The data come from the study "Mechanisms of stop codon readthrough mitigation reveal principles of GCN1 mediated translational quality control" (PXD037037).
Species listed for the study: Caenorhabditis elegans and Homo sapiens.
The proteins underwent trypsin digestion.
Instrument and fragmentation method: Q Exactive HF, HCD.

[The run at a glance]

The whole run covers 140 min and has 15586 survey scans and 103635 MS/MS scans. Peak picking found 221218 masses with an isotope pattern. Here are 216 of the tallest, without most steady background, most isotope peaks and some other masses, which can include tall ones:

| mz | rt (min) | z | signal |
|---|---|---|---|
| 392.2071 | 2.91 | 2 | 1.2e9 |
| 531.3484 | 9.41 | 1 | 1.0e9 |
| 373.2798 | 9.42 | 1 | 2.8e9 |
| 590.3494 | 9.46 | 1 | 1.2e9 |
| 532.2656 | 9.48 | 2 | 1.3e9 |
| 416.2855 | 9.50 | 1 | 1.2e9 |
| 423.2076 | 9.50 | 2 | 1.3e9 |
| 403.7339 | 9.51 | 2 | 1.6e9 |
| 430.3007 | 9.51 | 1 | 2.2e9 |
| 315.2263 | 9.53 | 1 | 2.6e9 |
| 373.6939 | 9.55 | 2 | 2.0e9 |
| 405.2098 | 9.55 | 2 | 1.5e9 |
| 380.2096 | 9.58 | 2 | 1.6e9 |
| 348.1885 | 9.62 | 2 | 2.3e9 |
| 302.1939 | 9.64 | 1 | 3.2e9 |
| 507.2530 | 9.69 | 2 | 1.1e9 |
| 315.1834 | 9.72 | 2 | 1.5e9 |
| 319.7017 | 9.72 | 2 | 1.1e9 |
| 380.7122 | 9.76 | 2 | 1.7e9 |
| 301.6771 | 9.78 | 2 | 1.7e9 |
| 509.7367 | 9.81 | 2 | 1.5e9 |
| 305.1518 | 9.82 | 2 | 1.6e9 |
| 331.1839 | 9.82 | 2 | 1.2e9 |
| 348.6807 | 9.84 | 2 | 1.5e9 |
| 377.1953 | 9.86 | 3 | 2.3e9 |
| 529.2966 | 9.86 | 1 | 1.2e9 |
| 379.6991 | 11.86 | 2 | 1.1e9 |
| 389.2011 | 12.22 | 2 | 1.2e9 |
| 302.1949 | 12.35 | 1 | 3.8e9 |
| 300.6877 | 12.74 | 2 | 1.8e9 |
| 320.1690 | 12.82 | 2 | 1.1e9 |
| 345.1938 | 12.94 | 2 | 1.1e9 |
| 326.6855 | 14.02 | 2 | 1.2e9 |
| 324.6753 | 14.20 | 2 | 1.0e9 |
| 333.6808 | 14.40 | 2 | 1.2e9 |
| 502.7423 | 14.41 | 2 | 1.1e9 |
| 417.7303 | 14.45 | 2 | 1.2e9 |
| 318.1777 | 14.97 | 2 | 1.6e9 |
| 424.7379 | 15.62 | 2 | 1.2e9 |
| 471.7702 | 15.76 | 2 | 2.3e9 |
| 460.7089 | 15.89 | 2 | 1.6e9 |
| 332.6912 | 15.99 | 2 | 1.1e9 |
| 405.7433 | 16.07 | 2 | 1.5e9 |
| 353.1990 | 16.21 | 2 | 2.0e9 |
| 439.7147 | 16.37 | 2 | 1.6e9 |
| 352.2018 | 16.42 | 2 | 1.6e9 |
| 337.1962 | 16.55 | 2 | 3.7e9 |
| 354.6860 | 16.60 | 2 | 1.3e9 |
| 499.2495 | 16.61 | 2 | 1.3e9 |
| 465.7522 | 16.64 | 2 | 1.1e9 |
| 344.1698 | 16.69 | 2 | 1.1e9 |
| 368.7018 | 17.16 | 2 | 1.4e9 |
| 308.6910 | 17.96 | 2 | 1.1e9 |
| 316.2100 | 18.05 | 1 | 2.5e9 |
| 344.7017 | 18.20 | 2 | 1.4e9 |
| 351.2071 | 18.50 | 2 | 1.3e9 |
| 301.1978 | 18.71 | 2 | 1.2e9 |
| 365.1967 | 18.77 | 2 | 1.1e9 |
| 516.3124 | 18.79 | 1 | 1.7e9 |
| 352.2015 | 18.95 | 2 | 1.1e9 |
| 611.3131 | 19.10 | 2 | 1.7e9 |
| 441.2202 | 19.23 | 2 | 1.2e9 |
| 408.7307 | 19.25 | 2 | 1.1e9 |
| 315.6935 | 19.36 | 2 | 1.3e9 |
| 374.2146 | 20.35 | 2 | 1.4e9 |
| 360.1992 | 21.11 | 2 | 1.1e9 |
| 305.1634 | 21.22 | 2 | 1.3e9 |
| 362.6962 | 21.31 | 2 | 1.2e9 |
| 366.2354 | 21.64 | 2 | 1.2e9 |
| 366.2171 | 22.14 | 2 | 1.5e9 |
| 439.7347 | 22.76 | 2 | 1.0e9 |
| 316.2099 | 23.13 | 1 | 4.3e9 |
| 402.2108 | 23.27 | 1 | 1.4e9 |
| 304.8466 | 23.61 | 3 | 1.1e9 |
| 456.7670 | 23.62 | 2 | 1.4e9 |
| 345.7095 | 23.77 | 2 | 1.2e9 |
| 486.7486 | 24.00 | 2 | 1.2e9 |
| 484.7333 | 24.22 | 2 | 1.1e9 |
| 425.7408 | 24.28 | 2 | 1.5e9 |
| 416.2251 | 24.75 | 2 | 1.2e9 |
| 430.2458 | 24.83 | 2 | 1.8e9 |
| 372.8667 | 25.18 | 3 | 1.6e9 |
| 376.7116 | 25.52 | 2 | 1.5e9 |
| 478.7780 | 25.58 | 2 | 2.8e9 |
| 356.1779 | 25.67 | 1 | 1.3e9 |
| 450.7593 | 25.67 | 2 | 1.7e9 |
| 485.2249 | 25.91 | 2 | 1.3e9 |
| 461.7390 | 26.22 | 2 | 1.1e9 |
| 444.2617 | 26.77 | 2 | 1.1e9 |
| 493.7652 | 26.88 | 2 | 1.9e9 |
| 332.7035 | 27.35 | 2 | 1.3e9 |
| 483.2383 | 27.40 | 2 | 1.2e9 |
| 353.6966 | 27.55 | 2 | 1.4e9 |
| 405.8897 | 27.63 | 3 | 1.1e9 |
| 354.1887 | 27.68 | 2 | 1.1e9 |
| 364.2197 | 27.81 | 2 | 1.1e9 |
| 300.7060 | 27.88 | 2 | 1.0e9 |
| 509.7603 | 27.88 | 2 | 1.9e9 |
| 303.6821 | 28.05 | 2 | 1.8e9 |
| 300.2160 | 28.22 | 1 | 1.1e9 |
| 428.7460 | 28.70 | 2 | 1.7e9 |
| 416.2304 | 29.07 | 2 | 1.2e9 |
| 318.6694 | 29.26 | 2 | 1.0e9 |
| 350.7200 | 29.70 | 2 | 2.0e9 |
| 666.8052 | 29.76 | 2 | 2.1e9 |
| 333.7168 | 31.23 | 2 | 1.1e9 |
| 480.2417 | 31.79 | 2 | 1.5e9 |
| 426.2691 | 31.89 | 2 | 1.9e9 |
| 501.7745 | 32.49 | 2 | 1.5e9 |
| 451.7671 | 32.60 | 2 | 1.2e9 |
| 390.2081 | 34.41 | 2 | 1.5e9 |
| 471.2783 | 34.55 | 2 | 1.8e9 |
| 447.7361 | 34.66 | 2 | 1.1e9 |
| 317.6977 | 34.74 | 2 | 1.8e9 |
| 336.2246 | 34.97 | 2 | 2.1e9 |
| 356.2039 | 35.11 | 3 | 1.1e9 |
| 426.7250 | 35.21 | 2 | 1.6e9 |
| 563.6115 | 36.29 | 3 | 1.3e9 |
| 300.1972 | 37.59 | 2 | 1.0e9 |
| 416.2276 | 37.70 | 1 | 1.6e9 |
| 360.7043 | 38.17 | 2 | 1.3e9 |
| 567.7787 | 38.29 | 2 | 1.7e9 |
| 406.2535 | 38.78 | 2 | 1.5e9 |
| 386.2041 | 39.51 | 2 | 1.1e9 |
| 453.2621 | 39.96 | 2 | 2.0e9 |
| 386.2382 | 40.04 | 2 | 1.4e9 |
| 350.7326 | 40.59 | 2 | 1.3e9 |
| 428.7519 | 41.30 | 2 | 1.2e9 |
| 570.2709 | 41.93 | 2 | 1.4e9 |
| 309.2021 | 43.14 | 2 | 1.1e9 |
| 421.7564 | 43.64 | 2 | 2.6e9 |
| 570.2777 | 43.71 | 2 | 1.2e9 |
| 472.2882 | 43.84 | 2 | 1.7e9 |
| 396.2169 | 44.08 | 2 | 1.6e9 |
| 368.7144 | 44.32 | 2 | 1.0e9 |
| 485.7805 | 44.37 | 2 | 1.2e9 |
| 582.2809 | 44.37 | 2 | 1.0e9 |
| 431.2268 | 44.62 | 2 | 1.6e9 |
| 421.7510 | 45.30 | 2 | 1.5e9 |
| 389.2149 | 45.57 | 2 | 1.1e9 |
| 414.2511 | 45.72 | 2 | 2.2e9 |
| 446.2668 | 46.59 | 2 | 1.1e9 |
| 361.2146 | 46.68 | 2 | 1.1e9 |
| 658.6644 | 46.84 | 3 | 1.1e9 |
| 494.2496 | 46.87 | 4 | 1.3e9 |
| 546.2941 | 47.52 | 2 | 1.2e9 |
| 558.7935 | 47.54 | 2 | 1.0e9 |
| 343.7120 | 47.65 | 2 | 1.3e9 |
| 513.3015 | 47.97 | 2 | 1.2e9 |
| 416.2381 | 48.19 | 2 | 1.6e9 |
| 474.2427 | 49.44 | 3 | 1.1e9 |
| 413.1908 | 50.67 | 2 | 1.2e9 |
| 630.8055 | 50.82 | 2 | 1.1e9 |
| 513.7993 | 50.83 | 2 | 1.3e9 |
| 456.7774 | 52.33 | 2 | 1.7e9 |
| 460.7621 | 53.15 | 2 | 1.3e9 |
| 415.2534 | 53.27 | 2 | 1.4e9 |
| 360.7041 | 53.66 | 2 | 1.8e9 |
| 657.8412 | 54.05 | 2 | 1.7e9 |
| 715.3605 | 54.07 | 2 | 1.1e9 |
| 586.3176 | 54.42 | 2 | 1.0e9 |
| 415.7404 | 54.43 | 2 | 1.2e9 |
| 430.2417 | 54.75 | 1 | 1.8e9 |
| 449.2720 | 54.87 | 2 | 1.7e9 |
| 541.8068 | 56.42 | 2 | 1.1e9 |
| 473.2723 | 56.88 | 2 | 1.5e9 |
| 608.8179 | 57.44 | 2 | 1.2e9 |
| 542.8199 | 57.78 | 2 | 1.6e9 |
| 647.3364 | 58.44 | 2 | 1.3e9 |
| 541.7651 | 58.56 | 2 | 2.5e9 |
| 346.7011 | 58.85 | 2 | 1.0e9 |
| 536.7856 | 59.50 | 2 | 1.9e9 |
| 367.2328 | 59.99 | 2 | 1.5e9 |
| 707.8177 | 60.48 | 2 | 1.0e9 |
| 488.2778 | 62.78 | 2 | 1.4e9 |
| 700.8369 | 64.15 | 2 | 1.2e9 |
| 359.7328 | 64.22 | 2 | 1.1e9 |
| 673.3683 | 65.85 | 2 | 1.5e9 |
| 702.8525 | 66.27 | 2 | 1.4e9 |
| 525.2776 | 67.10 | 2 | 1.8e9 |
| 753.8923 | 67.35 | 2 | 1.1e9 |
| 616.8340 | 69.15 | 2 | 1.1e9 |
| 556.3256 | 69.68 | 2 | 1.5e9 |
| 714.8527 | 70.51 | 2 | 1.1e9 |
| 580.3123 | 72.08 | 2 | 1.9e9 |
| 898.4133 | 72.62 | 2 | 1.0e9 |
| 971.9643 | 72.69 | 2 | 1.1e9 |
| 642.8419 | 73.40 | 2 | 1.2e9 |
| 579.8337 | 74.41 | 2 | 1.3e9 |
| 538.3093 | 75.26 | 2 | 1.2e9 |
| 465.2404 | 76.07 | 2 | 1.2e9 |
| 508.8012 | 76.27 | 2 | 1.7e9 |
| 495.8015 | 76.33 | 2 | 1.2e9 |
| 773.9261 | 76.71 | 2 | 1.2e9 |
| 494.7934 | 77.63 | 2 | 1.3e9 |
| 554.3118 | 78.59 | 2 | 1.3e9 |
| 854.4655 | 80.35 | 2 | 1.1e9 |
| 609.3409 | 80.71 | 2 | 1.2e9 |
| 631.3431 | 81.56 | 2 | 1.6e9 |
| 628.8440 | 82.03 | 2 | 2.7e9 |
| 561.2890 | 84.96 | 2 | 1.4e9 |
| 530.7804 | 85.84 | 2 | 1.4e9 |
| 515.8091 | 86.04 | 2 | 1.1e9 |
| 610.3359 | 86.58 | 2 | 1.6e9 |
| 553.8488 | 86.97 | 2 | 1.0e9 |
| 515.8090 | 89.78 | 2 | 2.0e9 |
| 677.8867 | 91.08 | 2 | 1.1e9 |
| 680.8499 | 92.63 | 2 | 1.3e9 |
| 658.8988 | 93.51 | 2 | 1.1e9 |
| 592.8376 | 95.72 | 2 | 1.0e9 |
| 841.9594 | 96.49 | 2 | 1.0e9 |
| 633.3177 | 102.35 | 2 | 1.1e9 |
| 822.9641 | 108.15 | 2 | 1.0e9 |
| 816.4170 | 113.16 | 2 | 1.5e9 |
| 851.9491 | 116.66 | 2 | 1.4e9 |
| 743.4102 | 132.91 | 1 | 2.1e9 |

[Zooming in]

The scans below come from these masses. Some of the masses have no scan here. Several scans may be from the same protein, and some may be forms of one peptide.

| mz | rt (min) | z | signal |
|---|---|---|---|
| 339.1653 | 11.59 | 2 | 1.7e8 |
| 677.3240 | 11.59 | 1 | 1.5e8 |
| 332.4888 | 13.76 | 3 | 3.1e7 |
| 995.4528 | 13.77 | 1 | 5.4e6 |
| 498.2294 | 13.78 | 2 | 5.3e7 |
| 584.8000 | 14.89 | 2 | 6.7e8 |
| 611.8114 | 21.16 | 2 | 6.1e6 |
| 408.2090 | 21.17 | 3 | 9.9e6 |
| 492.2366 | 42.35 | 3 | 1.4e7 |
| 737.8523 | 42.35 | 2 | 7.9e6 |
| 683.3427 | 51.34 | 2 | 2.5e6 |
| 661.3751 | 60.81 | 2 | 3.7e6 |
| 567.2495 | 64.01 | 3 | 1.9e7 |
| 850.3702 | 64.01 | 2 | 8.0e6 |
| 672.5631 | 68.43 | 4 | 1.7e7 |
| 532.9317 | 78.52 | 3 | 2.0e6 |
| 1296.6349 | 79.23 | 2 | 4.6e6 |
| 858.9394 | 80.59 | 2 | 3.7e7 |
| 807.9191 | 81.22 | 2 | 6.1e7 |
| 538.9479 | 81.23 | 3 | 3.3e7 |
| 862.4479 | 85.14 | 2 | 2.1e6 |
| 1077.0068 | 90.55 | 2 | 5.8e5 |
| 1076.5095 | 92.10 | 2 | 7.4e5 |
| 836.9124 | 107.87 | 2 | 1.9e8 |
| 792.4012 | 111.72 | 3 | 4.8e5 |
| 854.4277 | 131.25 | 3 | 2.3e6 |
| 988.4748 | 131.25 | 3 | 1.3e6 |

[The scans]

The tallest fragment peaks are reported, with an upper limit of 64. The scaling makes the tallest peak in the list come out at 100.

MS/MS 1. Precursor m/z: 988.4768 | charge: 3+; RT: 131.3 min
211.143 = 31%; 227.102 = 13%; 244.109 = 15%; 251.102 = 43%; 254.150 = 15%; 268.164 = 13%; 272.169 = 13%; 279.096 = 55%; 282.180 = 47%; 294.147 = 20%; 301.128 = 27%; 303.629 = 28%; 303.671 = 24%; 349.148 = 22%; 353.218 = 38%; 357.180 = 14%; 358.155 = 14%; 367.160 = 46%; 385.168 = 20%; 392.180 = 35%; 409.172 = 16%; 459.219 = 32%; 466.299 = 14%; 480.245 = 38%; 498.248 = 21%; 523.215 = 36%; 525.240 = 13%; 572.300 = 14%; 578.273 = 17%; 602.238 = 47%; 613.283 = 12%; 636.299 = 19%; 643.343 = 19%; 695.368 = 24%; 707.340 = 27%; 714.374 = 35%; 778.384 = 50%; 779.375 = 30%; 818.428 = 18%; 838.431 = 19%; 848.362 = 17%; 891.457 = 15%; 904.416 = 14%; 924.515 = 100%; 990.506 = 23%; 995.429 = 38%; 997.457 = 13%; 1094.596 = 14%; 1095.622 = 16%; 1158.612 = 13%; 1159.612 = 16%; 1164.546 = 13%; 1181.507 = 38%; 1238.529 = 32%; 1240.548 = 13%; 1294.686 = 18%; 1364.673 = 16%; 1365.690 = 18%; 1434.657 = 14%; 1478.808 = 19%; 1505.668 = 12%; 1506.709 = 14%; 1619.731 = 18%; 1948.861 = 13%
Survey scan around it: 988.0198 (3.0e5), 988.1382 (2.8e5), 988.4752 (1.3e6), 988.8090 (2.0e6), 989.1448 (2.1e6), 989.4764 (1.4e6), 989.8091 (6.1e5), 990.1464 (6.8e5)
Ranked matches:
- DYLMSTHFWGPVANWGLPIAAINDM[Oxidation]K | 0.99
Source protein: Mitochondrial pyruvate carrier 1 (MPC1, Q9Y5U8, Homo sapiens)
Fragment ions: y9-CH4SO 924.515 | b2 279.096 | y7 778.384 | PIA internal 282.180 | a2 251.102 | PIAA internal 353.218 | b8 995.429 | b9 1181.507 | b4 523.215 | y7-CH4SO 714.374 | b3 392.180 | b10 1238.529 | y4-CH4SO 459.219 | y6 707.340 | y2 294.147 | y6-CH4SO 643.343 | y5 636.299 | b14 1619.731 | b7 848.362 | y11 iso1 1159.612 | y3 409.172 | y8 891.457 | GPV internal 254.150 | y5-CH4SO 572.300 | b12 1434.657 | PIAAI internal 466.299 | PVA internal 268.164 | y11 1158.612 | b21(2+) 1164.546 | b13 1505.668

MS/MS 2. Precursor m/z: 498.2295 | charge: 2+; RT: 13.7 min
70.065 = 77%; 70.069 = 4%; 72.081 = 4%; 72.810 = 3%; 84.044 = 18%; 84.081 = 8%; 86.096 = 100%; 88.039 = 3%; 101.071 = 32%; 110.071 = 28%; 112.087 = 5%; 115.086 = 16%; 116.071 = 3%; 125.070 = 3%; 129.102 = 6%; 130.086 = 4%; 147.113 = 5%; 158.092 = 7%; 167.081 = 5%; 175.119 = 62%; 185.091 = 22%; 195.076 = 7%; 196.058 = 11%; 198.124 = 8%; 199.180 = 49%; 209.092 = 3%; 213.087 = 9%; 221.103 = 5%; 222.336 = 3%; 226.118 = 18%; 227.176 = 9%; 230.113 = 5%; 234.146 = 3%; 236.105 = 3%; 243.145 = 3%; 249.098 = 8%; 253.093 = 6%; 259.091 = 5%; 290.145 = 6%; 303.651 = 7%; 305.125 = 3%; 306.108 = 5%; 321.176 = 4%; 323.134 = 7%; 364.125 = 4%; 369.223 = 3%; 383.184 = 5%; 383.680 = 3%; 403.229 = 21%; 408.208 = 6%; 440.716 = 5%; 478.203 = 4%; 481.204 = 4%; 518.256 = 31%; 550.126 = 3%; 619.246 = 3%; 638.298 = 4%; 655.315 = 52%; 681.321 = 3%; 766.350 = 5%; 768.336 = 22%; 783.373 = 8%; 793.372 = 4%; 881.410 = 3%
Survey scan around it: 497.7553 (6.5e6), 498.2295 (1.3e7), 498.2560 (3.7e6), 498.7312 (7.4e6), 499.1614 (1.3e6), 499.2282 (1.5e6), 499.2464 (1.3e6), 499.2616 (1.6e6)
Ranked matches:
- DPQHDLDR | 0.99
Source protein: Cytochrome b-c1 complex subunit Rieske, mitochondrial (UQCRFS1, P47985, Homo sapiens) (or a close relative)
Fragment ions: immonium L/I 86.096 | immonium P 70.065 | y1 175.119 | y5 655.315 | immonium Q 101.071 | y4 518.256 | immonium H 110.071 | a2 185.091 | y3 403.229 | immonium Q-NH3 84.044 | PQ internal 226.118 | b2 213.087 | y6 783.373 | PQ-CO internal 198.124 | b2-H2O 195.076 | b3-H2O 323.134 | y1-NH3 158.092 | y2 290.145 | HD internal 253.093 | immonium R-NH3 112.087 | y7(2+) 440.716 | y6-NH3 766.350 | y6-H2O(2+) 383.184 | b4 478.203 | HDLD internal 481.204 | y6-NH3(2+) 383.680 | a1 88.039

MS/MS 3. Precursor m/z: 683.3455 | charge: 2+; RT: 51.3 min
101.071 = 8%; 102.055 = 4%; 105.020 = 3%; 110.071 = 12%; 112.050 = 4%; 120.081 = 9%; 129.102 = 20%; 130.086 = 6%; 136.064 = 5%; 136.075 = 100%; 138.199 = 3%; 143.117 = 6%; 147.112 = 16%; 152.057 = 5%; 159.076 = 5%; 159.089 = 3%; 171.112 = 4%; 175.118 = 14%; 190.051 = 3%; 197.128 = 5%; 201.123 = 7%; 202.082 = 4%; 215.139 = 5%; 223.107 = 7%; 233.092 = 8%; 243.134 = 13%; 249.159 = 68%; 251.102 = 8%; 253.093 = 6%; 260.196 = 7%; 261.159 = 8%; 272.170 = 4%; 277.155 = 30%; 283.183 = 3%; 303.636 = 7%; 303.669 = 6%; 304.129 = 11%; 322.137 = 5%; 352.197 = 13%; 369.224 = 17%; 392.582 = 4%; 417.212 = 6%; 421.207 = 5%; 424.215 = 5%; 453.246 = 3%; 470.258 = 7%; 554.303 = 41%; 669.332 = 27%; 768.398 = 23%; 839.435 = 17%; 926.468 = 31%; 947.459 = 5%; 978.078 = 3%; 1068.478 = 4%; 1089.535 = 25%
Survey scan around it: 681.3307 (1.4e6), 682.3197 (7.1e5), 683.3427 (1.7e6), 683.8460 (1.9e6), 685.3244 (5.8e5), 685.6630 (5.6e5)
Ranked matches:
- YLYSAVDGQPPR | 0.90
Source protein: Chondroitin sulfate synthase 1 (CHSY1, Q86X52, Homo sapiens)
Fragment ions: immonium Y 136.075 | a2 249.159 | y5 554.303 | y9 926.468 | b2 277.155 | y6 669.332 | y10 1089.535 | y7 768.398 | y3 369.224 | y8 839.435 | y1 175.118 | y3-NH3 352.197 | YSA-H2O internal 304.129 | immonium Q 101.071 | YS-H2O internal 233.092 | YS internal 251.102 | YS-CO internal 223.107 | AV-CO internal 143.117 | SA internal 159.076 | YSAV internal 421.207 | YSA internal 322.137 | AV internal 171.112 | y2 272.170

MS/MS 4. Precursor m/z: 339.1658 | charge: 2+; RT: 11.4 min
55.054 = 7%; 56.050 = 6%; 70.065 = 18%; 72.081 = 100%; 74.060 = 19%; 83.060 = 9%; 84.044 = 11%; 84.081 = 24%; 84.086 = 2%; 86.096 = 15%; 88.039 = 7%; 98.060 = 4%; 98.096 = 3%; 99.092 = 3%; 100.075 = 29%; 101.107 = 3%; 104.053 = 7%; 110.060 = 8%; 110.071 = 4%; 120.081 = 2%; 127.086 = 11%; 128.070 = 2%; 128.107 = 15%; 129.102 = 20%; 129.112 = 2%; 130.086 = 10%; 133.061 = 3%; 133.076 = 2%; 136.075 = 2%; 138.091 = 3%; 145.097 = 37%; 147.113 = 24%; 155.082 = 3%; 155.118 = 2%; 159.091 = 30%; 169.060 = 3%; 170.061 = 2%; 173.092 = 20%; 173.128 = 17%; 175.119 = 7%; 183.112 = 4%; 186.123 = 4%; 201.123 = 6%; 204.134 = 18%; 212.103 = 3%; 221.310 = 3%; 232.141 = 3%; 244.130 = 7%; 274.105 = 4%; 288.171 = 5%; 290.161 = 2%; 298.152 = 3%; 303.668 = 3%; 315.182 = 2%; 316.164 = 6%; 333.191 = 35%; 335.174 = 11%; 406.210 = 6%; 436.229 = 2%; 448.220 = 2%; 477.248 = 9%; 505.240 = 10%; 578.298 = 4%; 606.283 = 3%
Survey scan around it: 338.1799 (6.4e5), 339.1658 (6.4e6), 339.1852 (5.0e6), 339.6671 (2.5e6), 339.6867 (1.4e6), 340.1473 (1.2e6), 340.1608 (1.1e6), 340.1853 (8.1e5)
Ranked matches:
- ATGDTGR | 0.90
Source protein: Serine/threonine-protein kinase tousled-like 1 (tlk-1, P34314, Caenorhabditis elegans)
Fragment ions: a2 145.097 | y3 333.191 | b2 173.092 | immonium T 74.060 | y5 505.240 | y1 175.119 | immonium D 88.039 | y3-NH3 316.164 | b2-H2O 155.082 | y6 606.283 | b3-H2O 212.103 | y2 232.141 | y4 448.220 | immonium R 129.112 | y3-H2O 315.182

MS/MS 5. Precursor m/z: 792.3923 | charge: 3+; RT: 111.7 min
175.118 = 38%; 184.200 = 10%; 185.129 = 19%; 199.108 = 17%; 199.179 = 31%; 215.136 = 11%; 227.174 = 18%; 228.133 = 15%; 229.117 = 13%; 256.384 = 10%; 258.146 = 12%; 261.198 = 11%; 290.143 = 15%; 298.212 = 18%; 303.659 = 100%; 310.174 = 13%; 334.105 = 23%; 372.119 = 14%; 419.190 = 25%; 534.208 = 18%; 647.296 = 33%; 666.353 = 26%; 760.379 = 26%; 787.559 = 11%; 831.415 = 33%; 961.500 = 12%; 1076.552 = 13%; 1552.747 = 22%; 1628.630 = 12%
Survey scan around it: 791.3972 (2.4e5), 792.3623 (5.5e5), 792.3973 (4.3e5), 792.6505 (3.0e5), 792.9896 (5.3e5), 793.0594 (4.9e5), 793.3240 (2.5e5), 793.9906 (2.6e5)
Ranked matches:
- LLAITQEASDTSWQALIDEDR | 0.90
Source protein: Sarcolemmal membrane-associated protein (SLMAP, Q14BN4, Homo sapiens)
Fragment ions: y1 175.118 | y7 831.415 | y5 647.296 | a2 199.179 | y6 760.379 | y3 419.190 | LA internal 185.129 | b3 298.212 | b2 227.174 | y4 534.208 | y2 290.143 | ID internal 229.117 | IT internal 215.136

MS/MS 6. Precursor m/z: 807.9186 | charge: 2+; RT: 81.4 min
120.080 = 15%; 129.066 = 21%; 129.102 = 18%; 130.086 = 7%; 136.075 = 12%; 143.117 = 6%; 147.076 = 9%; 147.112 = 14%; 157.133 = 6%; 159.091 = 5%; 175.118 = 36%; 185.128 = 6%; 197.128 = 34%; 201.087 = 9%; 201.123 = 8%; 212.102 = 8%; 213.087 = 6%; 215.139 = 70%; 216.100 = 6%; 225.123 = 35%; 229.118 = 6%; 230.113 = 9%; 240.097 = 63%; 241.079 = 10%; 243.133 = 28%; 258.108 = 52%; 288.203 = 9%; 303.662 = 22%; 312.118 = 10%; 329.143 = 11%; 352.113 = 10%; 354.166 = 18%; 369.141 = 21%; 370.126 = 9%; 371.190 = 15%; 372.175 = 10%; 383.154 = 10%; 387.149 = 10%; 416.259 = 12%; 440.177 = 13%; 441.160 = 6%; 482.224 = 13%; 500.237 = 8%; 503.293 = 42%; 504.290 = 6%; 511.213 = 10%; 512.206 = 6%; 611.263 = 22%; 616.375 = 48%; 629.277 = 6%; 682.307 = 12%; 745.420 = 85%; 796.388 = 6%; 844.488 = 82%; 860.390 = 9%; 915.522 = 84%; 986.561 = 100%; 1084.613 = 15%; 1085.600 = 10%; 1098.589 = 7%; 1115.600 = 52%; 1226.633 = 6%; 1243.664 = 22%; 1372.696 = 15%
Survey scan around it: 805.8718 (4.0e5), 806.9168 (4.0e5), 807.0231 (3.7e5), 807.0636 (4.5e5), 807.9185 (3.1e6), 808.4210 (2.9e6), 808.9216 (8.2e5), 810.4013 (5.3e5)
Ranked matches:
- EIEQEAAVELSQLR | 0.99
Source protein: Cytochrome b-c1 complex subunit Rieske, mitochondrial (UQCRFS1, P47985, Homo sapiens)
Fragment ions: y9 986.561 | y6 745.420 | y8 915.522 | y7 844.488 | a2 215.139 | EQ-H2O internal 240.097 | y10 1115.600 | EQ internal 258.108 | y5 616.375 | y4 503.293 | y1 175.118 | b2-H2O 225.123 | b2 243.133 | y11 1243.664 | b5-H2O 611.263 | EQE-H2O internal 369.141 | b3-H2O 354.166 | y12 1372.696 | IEQ internal 371.190 | b4-H2O 482.224 | y3 416.259 | b6-H2O 682.307 | QEA internal 329.143 | EQE internal 387.149 | b3 372.175 | EQ-CO internal 230.113 | y2 288.203 | EA internal 201.087 | LS internal 201.123 | b4 500.237 | y10-NH3 1098.589 | y11-NH3 1226.633 | VE internal 229.118 | b5 629.277

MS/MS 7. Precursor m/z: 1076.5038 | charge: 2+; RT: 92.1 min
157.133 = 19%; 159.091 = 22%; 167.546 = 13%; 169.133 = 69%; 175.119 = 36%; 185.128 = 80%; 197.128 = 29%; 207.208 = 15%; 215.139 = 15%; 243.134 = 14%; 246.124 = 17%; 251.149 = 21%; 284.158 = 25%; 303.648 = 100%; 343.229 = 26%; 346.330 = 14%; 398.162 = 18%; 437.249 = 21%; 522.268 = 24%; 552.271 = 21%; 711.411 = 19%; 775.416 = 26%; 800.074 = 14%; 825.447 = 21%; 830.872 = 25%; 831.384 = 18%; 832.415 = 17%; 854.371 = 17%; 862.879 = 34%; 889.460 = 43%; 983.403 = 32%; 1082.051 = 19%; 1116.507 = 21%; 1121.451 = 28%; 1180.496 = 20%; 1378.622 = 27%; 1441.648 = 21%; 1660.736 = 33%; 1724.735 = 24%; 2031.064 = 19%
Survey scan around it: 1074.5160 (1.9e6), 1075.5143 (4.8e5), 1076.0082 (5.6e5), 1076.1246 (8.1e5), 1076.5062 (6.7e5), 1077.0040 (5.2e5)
Ranked matches:
- LALEPGENFC[Carbamidomethyl]MGGPGVIM[Oxidation]SR with an M+1 precursor | 0.85
- another sequence or form | 0.15
Source protein: Chondroitin sulfate synthase 1 (CHSY1, Q86X52, Homo sapiens)
Fragment ions: b2 185.128 | y9 889.460 | y1 175.119 | y16(2+) 862.879 | y7 775.416 | y16 1724.735 | y4 522.268 | y13 1441.648 | y7-CH4SO 711.411 | a2 157.133 | y16-NH3(2+) 854.371

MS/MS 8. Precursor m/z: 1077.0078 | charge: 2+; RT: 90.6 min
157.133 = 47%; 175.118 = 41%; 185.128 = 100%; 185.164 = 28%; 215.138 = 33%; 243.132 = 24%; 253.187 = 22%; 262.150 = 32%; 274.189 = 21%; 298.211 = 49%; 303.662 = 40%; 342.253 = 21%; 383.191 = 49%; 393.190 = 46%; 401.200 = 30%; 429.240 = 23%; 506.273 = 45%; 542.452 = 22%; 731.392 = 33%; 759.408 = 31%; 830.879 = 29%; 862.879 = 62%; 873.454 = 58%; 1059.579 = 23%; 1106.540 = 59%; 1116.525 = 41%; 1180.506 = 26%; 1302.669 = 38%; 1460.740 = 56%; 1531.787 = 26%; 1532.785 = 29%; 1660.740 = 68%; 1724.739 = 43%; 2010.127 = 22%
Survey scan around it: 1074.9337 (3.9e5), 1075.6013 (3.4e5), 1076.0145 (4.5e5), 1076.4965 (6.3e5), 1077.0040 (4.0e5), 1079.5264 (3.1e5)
Ranked matches:
- LALEPGENFC[Carbamidomethyl]M[Oxidation]GGPGVIMSR with an M+2 precursor | 0.98
Source protein: Chondroitin sulfate synthase 1 (CHSY1, Q86X52, Homo sapiens)
Fragment ions: b2 185.128 | y16-CH4SO 1660.740 | y16(2+) 862.879 | y9 873.454 | b3 298.211 | a2 157.133 | y3 393.190 | y4 506.273 | y16 1724.739 | y1 175.118 | y11-CH4SO 1116.525 | LE-CO internal 215.138 | y2 262.150 | y7 759.408 | y16-CH4SO(2+) 830.879 | y11 1180.506 | LE internal 243.132

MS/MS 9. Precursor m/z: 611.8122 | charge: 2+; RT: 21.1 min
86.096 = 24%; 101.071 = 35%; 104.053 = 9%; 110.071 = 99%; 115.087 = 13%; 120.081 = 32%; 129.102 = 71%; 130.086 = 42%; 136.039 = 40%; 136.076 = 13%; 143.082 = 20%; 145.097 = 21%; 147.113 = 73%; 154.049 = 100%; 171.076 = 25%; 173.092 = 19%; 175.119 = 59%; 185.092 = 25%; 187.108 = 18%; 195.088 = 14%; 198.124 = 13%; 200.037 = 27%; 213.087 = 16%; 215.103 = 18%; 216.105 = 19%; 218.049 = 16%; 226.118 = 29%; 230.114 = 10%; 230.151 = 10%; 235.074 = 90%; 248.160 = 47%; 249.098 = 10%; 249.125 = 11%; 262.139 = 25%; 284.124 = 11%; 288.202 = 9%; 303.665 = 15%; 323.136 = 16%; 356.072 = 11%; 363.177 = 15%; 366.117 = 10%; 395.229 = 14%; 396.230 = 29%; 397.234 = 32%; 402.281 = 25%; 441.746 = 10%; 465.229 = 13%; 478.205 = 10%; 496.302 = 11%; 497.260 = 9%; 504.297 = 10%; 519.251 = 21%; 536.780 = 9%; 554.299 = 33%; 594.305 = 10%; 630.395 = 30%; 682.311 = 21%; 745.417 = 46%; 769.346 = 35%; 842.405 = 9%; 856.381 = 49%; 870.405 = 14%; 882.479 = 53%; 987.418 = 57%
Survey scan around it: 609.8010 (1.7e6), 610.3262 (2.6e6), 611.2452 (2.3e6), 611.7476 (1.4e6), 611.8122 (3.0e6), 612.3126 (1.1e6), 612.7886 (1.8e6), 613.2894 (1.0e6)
Relative to scan 2, this peptide measures about 227.17 Da heavier. Recurring here: that scan's b2 and b4. Shifted by that mass, divided by the ion's charge: scan 2's y1 to 402.281 (y3 here), y3 to 630.395 (y5 here), y4 to 745.417 (y6 here), y5 to 882.479 (y7 here), y7(2+) to 554.299 (y9(2+) here).
Ranked matches:
- DPQHDLDRVK | 0.99
Source protein: Cytochrome b-c1 complex subunit Rieske, mitochondrial (UQCRFS1, P47985, Homo sapiens) (or a close relative)
Fragment ions: immonium H 110.071 | y1 147.113 | y1-H2O 129.102 | y7 882.479 | y6 745.417 | y1-NH3 130.086 | immonium Q 101.071 | y9(2+) 554.299 | y5 630.395 | y3 402.281 | a2 185.092 | immonium L/I 86.096 | b2 213.087 | b3-H2O 323.136 | PQH internal 363.177 | b4 478.205 | y7(2+) 441.746 | y8-NH3(2+) 497.260

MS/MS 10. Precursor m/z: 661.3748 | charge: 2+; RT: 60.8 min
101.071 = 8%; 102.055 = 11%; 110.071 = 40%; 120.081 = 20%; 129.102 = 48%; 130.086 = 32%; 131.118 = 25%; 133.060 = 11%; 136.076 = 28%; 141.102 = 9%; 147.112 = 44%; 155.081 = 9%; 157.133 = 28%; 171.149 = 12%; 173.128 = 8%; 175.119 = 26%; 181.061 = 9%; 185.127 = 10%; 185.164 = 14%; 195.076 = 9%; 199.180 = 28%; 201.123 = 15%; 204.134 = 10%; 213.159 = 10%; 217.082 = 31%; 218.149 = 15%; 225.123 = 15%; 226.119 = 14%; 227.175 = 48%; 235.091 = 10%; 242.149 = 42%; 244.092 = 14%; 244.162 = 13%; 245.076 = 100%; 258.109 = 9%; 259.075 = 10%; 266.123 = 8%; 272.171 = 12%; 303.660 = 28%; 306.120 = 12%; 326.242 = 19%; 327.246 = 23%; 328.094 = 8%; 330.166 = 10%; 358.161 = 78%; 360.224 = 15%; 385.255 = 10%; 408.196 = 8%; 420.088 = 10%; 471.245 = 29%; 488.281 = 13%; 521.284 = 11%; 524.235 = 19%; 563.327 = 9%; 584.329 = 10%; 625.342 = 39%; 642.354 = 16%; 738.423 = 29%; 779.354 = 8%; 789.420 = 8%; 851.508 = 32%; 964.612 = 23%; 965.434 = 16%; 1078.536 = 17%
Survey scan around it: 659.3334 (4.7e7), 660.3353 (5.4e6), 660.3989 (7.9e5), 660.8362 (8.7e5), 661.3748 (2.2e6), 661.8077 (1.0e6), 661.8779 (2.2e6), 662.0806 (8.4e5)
Ranked matches:
- DEILLLHQAAAK | 0.99
Source protein: Sarcolemmal membrane-associated protein (SLMAP, Q14BN4, Homo sapiens)
Fragment ions: b2 245.076 | b3 358.161 | y1-H2O 129.102 | IL internal 227.175 | y1 147.112 | immonium H 110.071 | y6 625.342 | y8 851.508 | y1-NH3 130.086 | a2 217.082 | b4 471.245 | y7 738.423 | IL-CO internal 199.180 | y2-NH3 201.123 | y2 218.149 | y4 360.224 | y5 488.281 | immonium E 102.055 | a3 330.166 | b5 584.329 | immonium Q 101.071 | HQAA internal 408.196 | HQ internal 266.123

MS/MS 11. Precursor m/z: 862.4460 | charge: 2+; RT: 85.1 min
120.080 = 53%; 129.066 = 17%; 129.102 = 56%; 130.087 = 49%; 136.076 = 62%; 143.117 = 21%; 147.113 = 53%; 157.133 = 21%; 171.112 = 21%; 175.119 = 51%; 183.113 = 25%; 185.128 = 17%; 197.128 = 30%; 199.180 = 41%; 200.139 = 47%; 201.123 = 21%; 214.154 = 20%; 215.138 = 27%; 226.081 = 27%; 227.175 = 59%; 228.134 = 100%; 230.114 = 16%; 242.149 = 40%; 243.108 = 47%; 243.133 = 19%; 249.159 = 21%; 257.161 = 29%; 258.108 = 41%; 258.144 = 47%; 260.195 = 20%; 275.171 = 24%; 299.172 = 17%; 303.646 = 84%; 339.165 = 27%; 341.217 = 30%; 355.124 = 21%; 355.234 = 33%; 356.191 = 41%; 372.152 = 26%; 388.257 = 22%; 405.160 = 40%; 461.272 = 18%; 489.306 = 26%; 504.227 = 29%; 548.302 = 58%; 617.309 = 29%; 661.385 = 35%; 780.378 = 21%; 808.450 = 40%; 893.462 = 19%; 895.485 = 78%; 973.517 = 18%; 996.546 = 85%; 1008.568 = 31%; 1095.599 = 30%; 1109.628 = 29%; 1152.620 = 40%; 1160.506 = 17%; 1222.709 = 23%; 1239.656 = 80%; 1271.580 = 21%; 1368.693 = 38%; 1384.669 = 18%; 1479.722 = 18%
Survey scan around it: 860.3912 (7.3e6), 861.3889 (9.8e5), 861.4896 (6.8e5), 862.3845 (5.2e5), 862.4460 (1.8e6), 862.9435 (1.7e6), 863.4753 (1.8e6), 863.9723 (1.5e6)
Ranked matches:
- INQESGSLSFLSNSLK | 0.99
Source protein: Chondroitin sulfate synthase 1 (CHSY1, Q86X52, Homo sapiens)
Fragment ions: b2 228.134 | y12 1239.656 | y8 895.485 | y5 548.302 | y1-H2O 129.102 | immonium F 120.080 | y1 147.113 | y1-NH3 130.087 | GSL internal 258.144 | a2 200.139 | b3 356.191 | y11 1152.620 | y7 808.450 | y13 1368.693 | y6 661.385 | y9 1008.568 | y10 1095.599 | b3-NH3 339.165 | NQE internal 372.152 | y2 260.195 | y4 461.272 | y14-NH3 1479.722

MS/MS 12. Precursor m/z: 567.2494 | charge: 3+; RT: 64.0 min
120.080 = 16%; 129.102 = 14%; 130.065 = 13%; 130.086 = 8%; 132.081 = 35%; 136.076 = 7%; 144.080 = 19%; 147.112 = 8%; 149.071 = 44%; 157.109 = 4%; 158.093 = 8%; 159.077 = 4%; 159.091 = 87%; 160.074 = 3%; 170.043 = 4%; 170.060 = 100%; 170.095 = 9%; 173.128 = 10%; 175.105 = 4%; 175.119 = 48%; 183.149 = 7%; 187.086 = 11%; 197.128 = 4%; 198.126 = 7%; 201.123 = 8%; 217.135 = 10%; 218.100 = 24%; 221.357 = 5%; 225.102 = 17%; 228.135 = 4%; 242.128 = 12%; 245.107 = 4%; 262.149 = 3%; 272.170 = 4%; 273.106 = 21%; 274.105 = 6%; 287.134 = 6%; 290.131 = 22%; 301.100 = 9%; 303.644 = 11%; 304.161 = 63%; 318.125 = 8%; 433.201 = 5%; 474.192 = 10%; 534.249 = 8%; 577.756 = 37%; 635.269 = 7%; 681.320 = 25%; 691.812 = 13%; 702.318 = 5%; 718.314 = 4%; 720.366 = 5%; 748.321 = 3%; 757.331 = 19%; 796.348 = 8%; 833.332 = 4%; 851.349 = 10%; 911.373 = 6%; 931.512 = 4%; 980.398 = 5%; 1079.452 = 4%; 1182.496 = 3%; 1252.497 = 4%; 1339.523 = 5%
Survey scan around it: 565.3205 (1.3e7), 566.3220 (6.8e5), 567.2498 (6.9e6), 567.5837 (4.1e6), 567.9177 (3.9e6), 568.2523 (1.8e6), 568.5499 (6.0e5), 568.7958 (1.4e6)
Ranked matches:
- WMIDSRDDFTEER | 0.99
Source protein: Succinate dehydrogenase [ubiquinone] iron-sulfur subunit, mitochondrial (SDHB, P21912, Homo sapiens)
Fragment ions: immonium W 159.091 | y2 304.161 | y1 175.119 | y9(2+) 577.756 | y5 681.320 | a2 290.131 | y12(2+) 757.331 | immonium F 120.080 | y11(2+) 691.812 | DSRD internal 474.192 | b2 318.125 | y6 796.348 | y1-NH3 158.093 | y4 534.249 | y10(2+) 635.269 | y2-NH3 287.134 | y7 911.373 | y3 433.201 | y10-NH3 1252.497 | y1-H2O 157.109 | y12-H2O(2+) 748.321

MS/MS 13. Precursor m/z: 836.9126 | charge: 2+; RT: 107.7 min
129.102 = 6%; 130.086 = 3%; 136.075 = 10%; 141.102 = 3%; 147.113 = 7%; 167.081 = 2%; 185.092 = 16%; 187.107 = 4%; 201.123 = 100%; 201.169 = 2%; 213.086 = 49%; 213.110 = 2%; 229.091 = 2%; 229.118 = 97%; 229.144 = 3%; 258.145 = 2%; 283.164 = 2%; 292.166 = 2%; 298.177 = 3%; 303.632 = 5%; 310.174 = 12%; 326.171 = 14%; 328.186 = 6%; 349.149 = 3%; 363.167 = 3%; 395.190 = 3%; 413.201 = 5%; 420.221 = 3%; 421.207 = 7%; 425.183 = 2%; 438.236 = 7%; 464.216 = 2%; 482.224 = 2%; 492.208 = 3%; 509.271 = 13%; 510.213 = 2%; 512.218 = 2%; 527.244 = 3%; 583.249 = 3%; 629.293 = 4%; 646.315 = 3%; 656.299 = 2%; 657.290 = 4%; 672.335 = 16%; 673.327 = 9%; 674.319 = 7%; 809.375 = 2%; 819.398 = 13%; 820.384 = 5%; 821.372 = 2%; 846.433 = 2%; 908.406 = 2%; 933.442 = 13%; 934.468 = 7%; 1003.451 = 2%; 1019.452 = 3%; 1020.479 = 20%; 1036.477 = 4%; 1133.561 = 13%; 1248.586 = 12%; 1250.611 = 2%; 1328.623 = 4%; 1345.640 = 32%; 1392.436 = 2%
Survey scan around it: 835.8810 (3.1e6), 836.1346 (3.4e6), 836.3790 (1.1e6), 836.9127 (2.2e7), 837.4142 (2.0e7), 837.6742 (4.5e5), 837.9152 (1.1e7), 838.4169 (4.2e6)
Ranked matches:
- DLVPDLSNFYAQYK | 0.99
Source protein: Succinate dehydrogenase [ubiquinone] iron-sulfur subunit, mitochondrial (SDHB, P21912, Homo sapiens)
Fragment ions: a2 201.123 | b2 229.118 | PD internal 213.086 | y11 1345.640 | y8 1020.479 | y5 672.335 | PD-CO internal 185.092 | PDL internal 326.171 | y7 933.442 | y9 1133.561 | y6 819.398 | y4 509.271 | y2 310.174 | y10 1248.586 | immonium Y 136.075 | y11(2+) 673.327 | y1 147.113 | y3 438.236 | y3-NH3 421.207 | b3 328.186 | y1-H2O 129.102 | PDLS internal 413.201 | y11-NH3 1328.623 | y1-NH3 130.086 | YAQ internal 363.167 | PDLSN internal 527.244 | SNF internal 349.149 | y3-H2O 420.221 | y8-NH3 1003.451 | y2-H2O 292.166 | NFY internal 425.183

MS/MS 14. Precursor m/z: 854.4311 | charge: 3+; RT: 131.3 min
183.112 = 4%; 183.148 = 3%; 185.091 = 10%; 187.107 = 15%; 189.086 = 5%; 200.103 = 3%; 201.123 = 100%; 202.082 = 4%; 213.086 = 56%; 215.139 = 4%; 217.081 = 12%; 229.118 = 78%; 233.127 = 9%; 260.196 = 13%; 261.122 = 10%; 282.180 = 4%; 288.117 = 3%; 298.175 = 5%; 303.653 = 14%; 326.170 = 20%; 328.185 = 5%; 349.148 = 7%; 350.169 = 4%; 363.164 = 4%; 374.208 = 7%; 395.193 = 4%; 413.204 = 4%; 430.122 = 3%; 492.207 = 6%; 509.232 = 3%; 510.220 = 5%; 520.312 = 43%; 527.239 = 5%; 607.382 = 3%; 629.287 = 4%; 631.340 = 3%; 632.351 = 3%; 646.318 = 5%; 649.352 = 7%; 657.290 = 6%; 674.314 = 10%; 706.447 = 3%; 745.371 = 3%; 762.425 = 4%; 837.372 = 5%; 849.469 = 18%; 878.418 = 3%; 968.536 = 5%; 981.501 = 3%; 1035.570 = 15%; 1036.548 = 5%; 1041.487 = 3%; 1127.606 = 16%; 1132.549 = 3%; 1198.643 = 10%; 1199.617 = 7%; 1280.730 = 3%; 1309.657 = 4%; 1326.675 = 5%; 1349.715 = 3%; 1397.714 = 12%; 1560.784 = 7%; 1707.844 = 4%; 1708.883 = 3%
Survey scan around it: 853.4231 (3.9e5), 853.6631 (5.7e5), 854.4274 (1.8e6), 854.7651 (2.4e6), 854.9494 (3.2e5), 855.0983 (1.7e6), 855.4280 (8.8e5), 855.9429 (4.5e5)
Relative to scan 13, this peptide measures about 888.46 Da heavier. The peaks in common include that scan's b2 and b3. Shifted by that mass: scan 13's y1 to 1035.570 (y8 here), y2 to 1198.643 (y9 here), y3 to 1326.675 (y10 here), y4 to 1397.714 (y11 here), y5 to 1560.784 (y12 here).
Ranked matches:
- DLVPDLSNFYAQYK[Carboxymethyl]SIEPYLK | 0.75
- another sequence or form | 0.25
Source protein: Succinate dehydrogenase [ubiquinone] iron-sulfur subunit, mitochondrial (SDHB, P21912, Homo sapiens), if the peptide is right
Fragment ions: a2 201.123 | b2 229.118 | PD internal 213.086 | y4 520.312 | PDL internal 326.170 | y7 849.469 | y8 1035.570 | y2 260.196 | y11 1397.714 | PD-CO internal 185.091 | PY internal 261.122 | PDLSNF internal 674.314 | y9 1198.643 | PY-CO internal 233.127 | y5 649.352 | y12 1560.784 | SNF internal 349.148 | PYL internal 374.208 | PDLSN internal 527.239 | b3 328.185 | y10 1326.675 | y10-NH3 1309.657 | PDLS internal 413.204 | y6 762.425 | SN internal 202.082 | YK[Carboxymethyl] internal 350.169 | y13 1707.844 | YAQ internal 363.164 | y18(3+) 745.371 | y5-H2O 631.340 | AQ internal 200.103

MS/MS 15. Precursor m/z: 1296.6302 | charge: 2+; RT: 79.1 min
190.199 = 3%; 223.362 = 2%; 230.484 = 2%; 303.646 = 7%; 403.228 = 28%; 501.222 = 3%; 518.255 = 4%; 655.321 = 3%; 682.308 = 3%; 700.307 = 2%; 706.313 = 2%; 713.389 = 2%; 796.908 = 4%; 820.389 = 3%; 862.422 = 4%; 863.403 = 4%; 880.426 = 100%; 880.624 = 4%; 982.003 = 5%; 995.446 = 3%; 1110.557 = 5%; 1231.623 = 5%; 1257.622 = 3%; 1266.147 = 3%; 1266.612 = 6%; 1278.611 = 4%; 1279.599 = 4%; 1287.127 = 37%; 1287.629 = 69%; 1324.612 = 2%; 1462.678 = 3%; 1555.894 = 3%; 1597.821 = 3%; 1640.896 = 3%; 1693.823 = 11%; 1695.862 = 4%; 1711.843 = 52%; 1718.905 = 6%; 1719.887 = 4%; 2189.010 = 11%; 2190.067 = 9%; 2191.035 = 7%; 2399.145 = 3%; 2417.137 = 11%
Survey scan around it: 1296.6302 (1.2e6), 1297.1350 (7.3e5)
Ranked matches:
- EIEQEAAVELSQLRDPQHDLDR with an M+1 precursor | 0.90
Source protein: Cytochrome b-c1 complex subunit Rieske, mitochondrial (UQCRFS1, P47985, Homo sapiens)
Fragment ions: y7 880.426 | precursor-NH3(2+) 1287.629 | b15 1711.843 | precursor-H2O(2+) 1287.127 | y3 403.228 | b21 2417.137 | b19 2189.010 | b15-H2O 1693.823 | y19(2+) 1110.557 | y21(2+) 1231.623 | y17(2+) 982.003 | y7-H2O 862.422 | y13(2+) 796.908 | y4 518.255 | y7-NH3 863.403 | b6-H2O 682.308 | b21-H2O 2399.145 | y4-NH3 501.222 | y12-NH3 1462.678 | y5 655.321 | y8 995.446 | PQHDLD internal 706.313 | b6 700.307

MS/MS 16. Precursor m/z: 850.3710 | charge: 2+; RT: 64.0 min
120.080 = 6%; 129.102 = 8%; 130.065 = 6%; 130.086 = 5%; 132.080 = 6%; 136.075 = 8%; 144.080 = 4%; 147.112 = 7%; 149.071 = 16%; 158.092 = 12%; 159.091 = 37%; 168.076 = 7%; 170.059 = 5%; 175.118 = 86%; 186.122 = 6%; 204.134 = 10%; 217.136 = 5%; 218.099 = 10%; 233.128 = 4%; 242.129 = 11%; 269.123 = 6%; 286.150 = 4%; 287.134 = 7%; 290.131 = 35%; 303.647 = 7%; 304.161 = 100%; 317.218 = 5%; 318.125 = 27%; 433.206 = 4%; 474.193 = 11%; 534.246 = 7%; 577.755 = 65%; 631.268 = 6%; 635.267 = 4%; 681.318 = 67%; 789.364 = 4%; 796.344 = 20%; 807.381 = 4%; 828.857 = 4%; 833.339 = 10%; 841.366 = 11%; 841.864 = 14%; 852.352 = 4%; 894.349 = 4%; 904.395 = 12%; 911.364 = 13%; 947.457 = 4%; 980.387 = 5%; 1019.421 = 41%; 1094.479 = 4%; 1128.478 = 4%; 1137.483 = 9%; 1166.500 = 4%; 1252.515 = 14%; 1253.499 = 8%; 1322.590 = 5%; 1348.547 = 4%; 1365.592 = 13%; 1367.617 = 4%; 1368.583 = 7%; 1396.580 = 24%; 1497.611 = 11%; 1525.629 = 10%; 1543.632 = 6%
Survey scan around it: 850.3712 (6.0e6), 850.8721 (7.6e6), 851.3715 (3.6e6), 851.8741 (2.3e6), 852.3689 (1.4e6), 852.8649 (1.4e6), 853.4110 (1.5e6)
Same neutral mass as scan 12, in a different charge state and at about the same time. Shared peaks include that scan's y2, y3, y4, y5, y6, y7, y9(2+) and y10(2+).
Ranked matches:
- WMIDSRDDFTEER | 0.99
Source protein: Succinate dehydrogenase [ubiquinone] iron-sulfur subunit, mitochondrial (SDHB, P21912, Homo sapiens)
Fragment ions: y2 304.161 | y1 175.118 | y5 681.318 | y9(2+) 577.755 | b8 1019.421 | immonium W 159.091 | a2 290.131 | b2 318.125 | b11 1396.580 | y6 796.344 | precursor-NH3(2+) 841.864 | y11-NH3 1365.592 | y7 911.364 | y1-NH3 158.092 | b7 904.395 | DSRD internal 474.193 | precursor-H2O(2+) 841.366 | b12 1525.629 | y9-NH3 1137.483 | a11 1368.583 | y4 534.246 | y2-NH3 287.134 | immonium F 120.080 | y2-H2O 286.150 | b9 1166.500 | y3 433.206 | y10(2+) 635.267 | y7-NH3 894.349 | b6 789.364

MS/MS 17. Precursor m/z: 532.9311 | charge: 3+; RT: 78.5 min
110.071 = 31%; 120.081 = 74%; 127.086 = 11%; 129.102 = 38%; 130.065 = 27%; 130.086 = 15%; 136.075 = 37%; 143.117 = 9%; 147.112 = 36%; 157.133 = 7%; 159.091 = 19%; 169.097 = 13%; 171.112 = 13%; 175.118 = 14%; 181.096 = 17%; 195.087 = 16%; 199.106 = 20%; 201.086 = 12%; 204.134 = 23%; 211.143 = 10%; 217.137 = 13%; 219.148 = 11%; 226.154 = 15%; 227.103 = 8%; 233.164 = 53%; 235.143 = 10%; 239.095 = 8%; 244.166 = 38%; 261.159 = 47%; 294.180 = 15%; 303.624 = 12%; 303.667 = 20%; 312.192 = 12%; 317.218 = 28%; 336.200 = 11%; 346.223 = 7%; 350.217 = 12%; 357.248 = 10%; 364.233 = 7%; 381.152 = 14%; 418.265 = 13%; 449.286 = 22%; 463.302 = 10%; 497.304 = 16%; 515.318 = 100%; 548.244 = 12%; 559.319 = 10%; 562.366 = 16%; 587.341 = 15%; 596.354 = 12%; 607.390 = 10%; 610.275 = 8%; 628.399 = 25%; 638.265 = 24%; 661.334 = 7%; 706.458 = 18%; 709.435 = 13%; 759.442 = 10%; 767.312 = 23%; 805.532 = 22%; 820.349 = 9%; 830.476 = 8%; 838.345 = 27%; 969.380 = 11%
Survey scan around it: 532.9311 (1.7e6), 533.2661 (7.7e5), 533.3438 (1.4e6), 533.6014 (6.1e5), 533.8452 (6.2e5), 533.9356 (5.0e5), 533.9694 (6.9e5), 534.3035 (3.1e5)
Ranked matches:
- GHGEWAEAMLPTLGK | 0.99
Source protein: E3 ubiquitin-protein ligase MIB1 (MIB1, Q86YT6, Homo sapiens)
Fragment ions: y5 515.318 | y1-H2O 129.102 | y1 147.112 | immonium H 110.071 | y3 317.218 | b8 838.345 | y6 628.399 | b6 638.265 | y2 204.134 | b7 767.312 | immonium W 159.091 | y5-H2O 497.304 | b2 195.087 | y1-NH3 130.086 | LPT-H2O internal 294.180 | b4 381.152 | y4 418.265 | LPT internal 312.192 | b9 969.380 | y7 759.442 | y8 830.476 | a6 610.275

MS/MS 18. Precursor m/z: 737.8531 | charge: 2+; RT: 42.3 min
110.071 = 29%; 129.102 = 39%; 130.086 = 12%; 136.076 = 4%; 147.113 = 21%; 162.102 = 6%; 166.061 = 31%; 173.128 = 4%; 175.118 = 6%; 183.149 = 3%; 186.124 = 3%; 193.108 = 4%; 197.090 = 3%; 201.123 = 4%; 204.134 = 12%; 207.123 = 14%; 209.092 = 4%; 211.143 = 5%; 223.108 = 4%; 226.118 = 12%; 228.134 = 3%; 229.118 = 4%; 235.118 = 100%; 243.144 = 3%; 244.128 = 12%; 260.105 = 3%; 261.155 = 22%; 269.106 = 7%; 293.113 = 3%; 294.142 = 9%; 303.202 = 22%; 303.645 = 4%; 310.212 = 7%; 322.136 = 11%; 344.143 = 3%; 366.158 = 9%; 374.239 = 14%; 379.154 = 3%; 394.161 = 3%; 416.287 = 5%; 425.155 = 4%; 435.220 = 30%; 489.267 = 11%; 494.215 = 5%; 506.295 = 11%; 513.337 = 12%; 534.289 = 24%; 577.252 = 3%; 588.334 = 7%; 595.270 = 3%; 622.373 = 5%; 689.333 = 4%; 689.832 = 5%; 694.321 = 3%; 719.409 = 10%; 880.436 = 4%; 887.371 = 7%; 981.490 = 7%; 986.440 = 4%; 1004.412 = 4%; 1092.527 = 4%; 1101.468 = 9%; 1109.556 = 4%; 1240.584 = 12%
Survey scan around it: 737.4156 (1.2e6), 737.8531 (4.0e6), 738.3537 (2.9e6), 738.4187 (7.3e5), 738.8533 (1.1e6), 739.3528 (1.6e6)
Ranked matches:
- PHMQTYEVDLNK | 0.99
Source protein: Succinate dehydrogenase [ubiquinone] iron-sulfur subunit, mitochondrial (SDHB, P21912, Homo sapiens)
Fragment ions: b2 235.118 | y1-H2O 129.102 | immonium H 110.071 | y2 261.155 | y1 147.113 | a2 207.123 | y3 374.239 | y1-NH3 130.086 | y2-NH3 244.128 | y10 1240.584 | y4 489.267 | b9 1101.468 | b3 366.158 | HM internal 269.106 | y5 588.334 | b7 887.371 | y8 981.490 | b4 494.215 | y11(2+) iso1 689.832 | b8 986.440 | y9 1109.556 | EV-CO internal 201.123 | y9-NH3 1092.527 | y7 880.436 | immonium Y 136.076 | EV internal 229.118 | y11(2+) 689.333 | EVD internal 344.143 | b5-H2O 577.252 | YE internal 293.113 | MQ internal 260.105 | b5 595.270 | TYE internal 394.161 | y2-H2O 243.144 | LN internal 228.134

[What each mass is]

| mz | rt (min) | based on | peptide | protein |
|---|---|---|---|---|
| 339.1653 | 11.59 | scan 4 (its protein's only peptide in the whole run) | ATGDTGR | tlk-1 (rests on one peptide) |
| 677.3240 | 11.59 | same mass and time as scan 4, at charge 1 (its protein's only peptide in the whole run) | ATGDTGR | tlk-1 (rests on one peptide) |
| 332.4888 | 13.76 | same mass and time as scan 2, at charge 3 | DPQHDLDR | UQCRFS1 (or a close relative) |
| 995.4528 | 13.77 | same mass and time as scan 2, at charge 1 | DPQHDLDR | UQCRFS1 (or a close relative) |
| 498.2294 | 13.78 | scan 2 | DPQHDLDR | UQCRFS1 (or a close relative) |
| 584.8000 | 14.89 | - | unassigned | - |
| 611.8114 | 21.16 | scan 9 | DPQHDLDRVK | UQCRFS1 (or a close relative) |
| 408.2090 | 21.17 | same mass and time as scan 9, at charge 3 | DPQHDLDRVK | UQCRFS1 (or a close relative) |
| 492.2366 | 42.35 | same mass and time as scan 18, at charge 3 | PHMQTYEVDLNK | SDHB |
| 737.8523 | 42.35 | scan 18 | PHMQTYEVDLNK | SDHB |
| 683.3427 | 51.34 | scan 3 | YLYSAVDGQPPR | CHSY1 |
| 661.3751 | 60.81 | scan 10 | DEILLLHQAAAK | SLMAP |
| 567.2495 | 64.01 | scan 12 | WMIDSRDDFTEER | SDHB |
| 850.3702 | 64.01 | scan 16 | WMIDSRDDFTEER | SDHB |
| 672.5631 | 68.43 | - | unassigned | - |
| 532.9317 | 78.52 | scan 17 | GHGEWAEAMLPTLGK | MIB1 |
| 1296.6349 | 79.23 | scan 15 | EIEQEAAVELSQLRDPQHDLDR with an M+1 precursor | UQCRFS1 |
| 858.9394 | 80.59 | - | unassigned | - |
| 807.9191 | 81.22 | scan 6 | EIEQEAAVELSQLR | UQCRFS1 |
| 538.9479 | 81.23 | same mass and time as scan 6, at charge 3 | EIEQEAAVELSQLR | UQCRFS1 |
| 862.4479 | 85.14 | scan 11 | INQESGSLSFLSNSLK | CHSY1 |
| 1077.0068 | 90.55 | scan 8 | LALEPGENFC[Carbamidomethyl]M[Oxidation]GGPGVIMSR with an M+2 precursor | CHSY1 |
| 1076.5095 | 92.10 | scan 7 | LALEPGENFC[Carbamidomethyl]MGGPGVIM[Oxidation]SR with an M+1 precursor | CHSY1 |
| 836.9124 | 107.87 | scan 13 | DLVPDLSNFYAQYK | SDHB |
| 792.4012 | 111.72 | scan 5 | LLAITQEASDTSWQALIDEDR | SLMAP |
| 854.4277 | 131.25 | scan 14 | DLVPDLSNFYAQYK[Carboxymethyl]SIEPYLK (uncertain) | SDHB, if the peptide is right |
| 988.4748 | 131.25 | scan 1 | DYLMSTHFWGPVANWGLPIAAINDM[Oxidation]K | MPC1 |

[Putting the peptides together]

- Scans 2, 6, 9 and 15: 4 peptides of Cytochrome b-c1 complex subunit Rieske, mitochondrial (UQCRFS1, P47985, Homo sapiens). These scans cover residues 183-206 of its 274 residues. 2 of the peptides could also come from a close relative.
- Scans 3, 7, 8 and 11: 3 peptides of Chondroitin sulfate synthase 1 (CHSY1, Q86X52, Homo sapiens). These scans cover residues 210-229, 383-394 and 497-512 of its 802 residues.
- Scans 5 and 10: 2 peptides of Sarcolemmal membrane-associated protein (SLMAP, Q14BN4, Homo sapiens). These scans cover residues 192-212 and 582-593 of its 828 residues.
- Scans 12, 13, 16 and 18: 3 peptides of Succinate dehydrogenase [ubiquinone] iron-sulfur subunit, mitochondrial (SDHB, P21912, Homo sapiens). These scans cover residues 56-67, 138-151 and 218-230 of its 280 residues. Scan 14 may belong here too.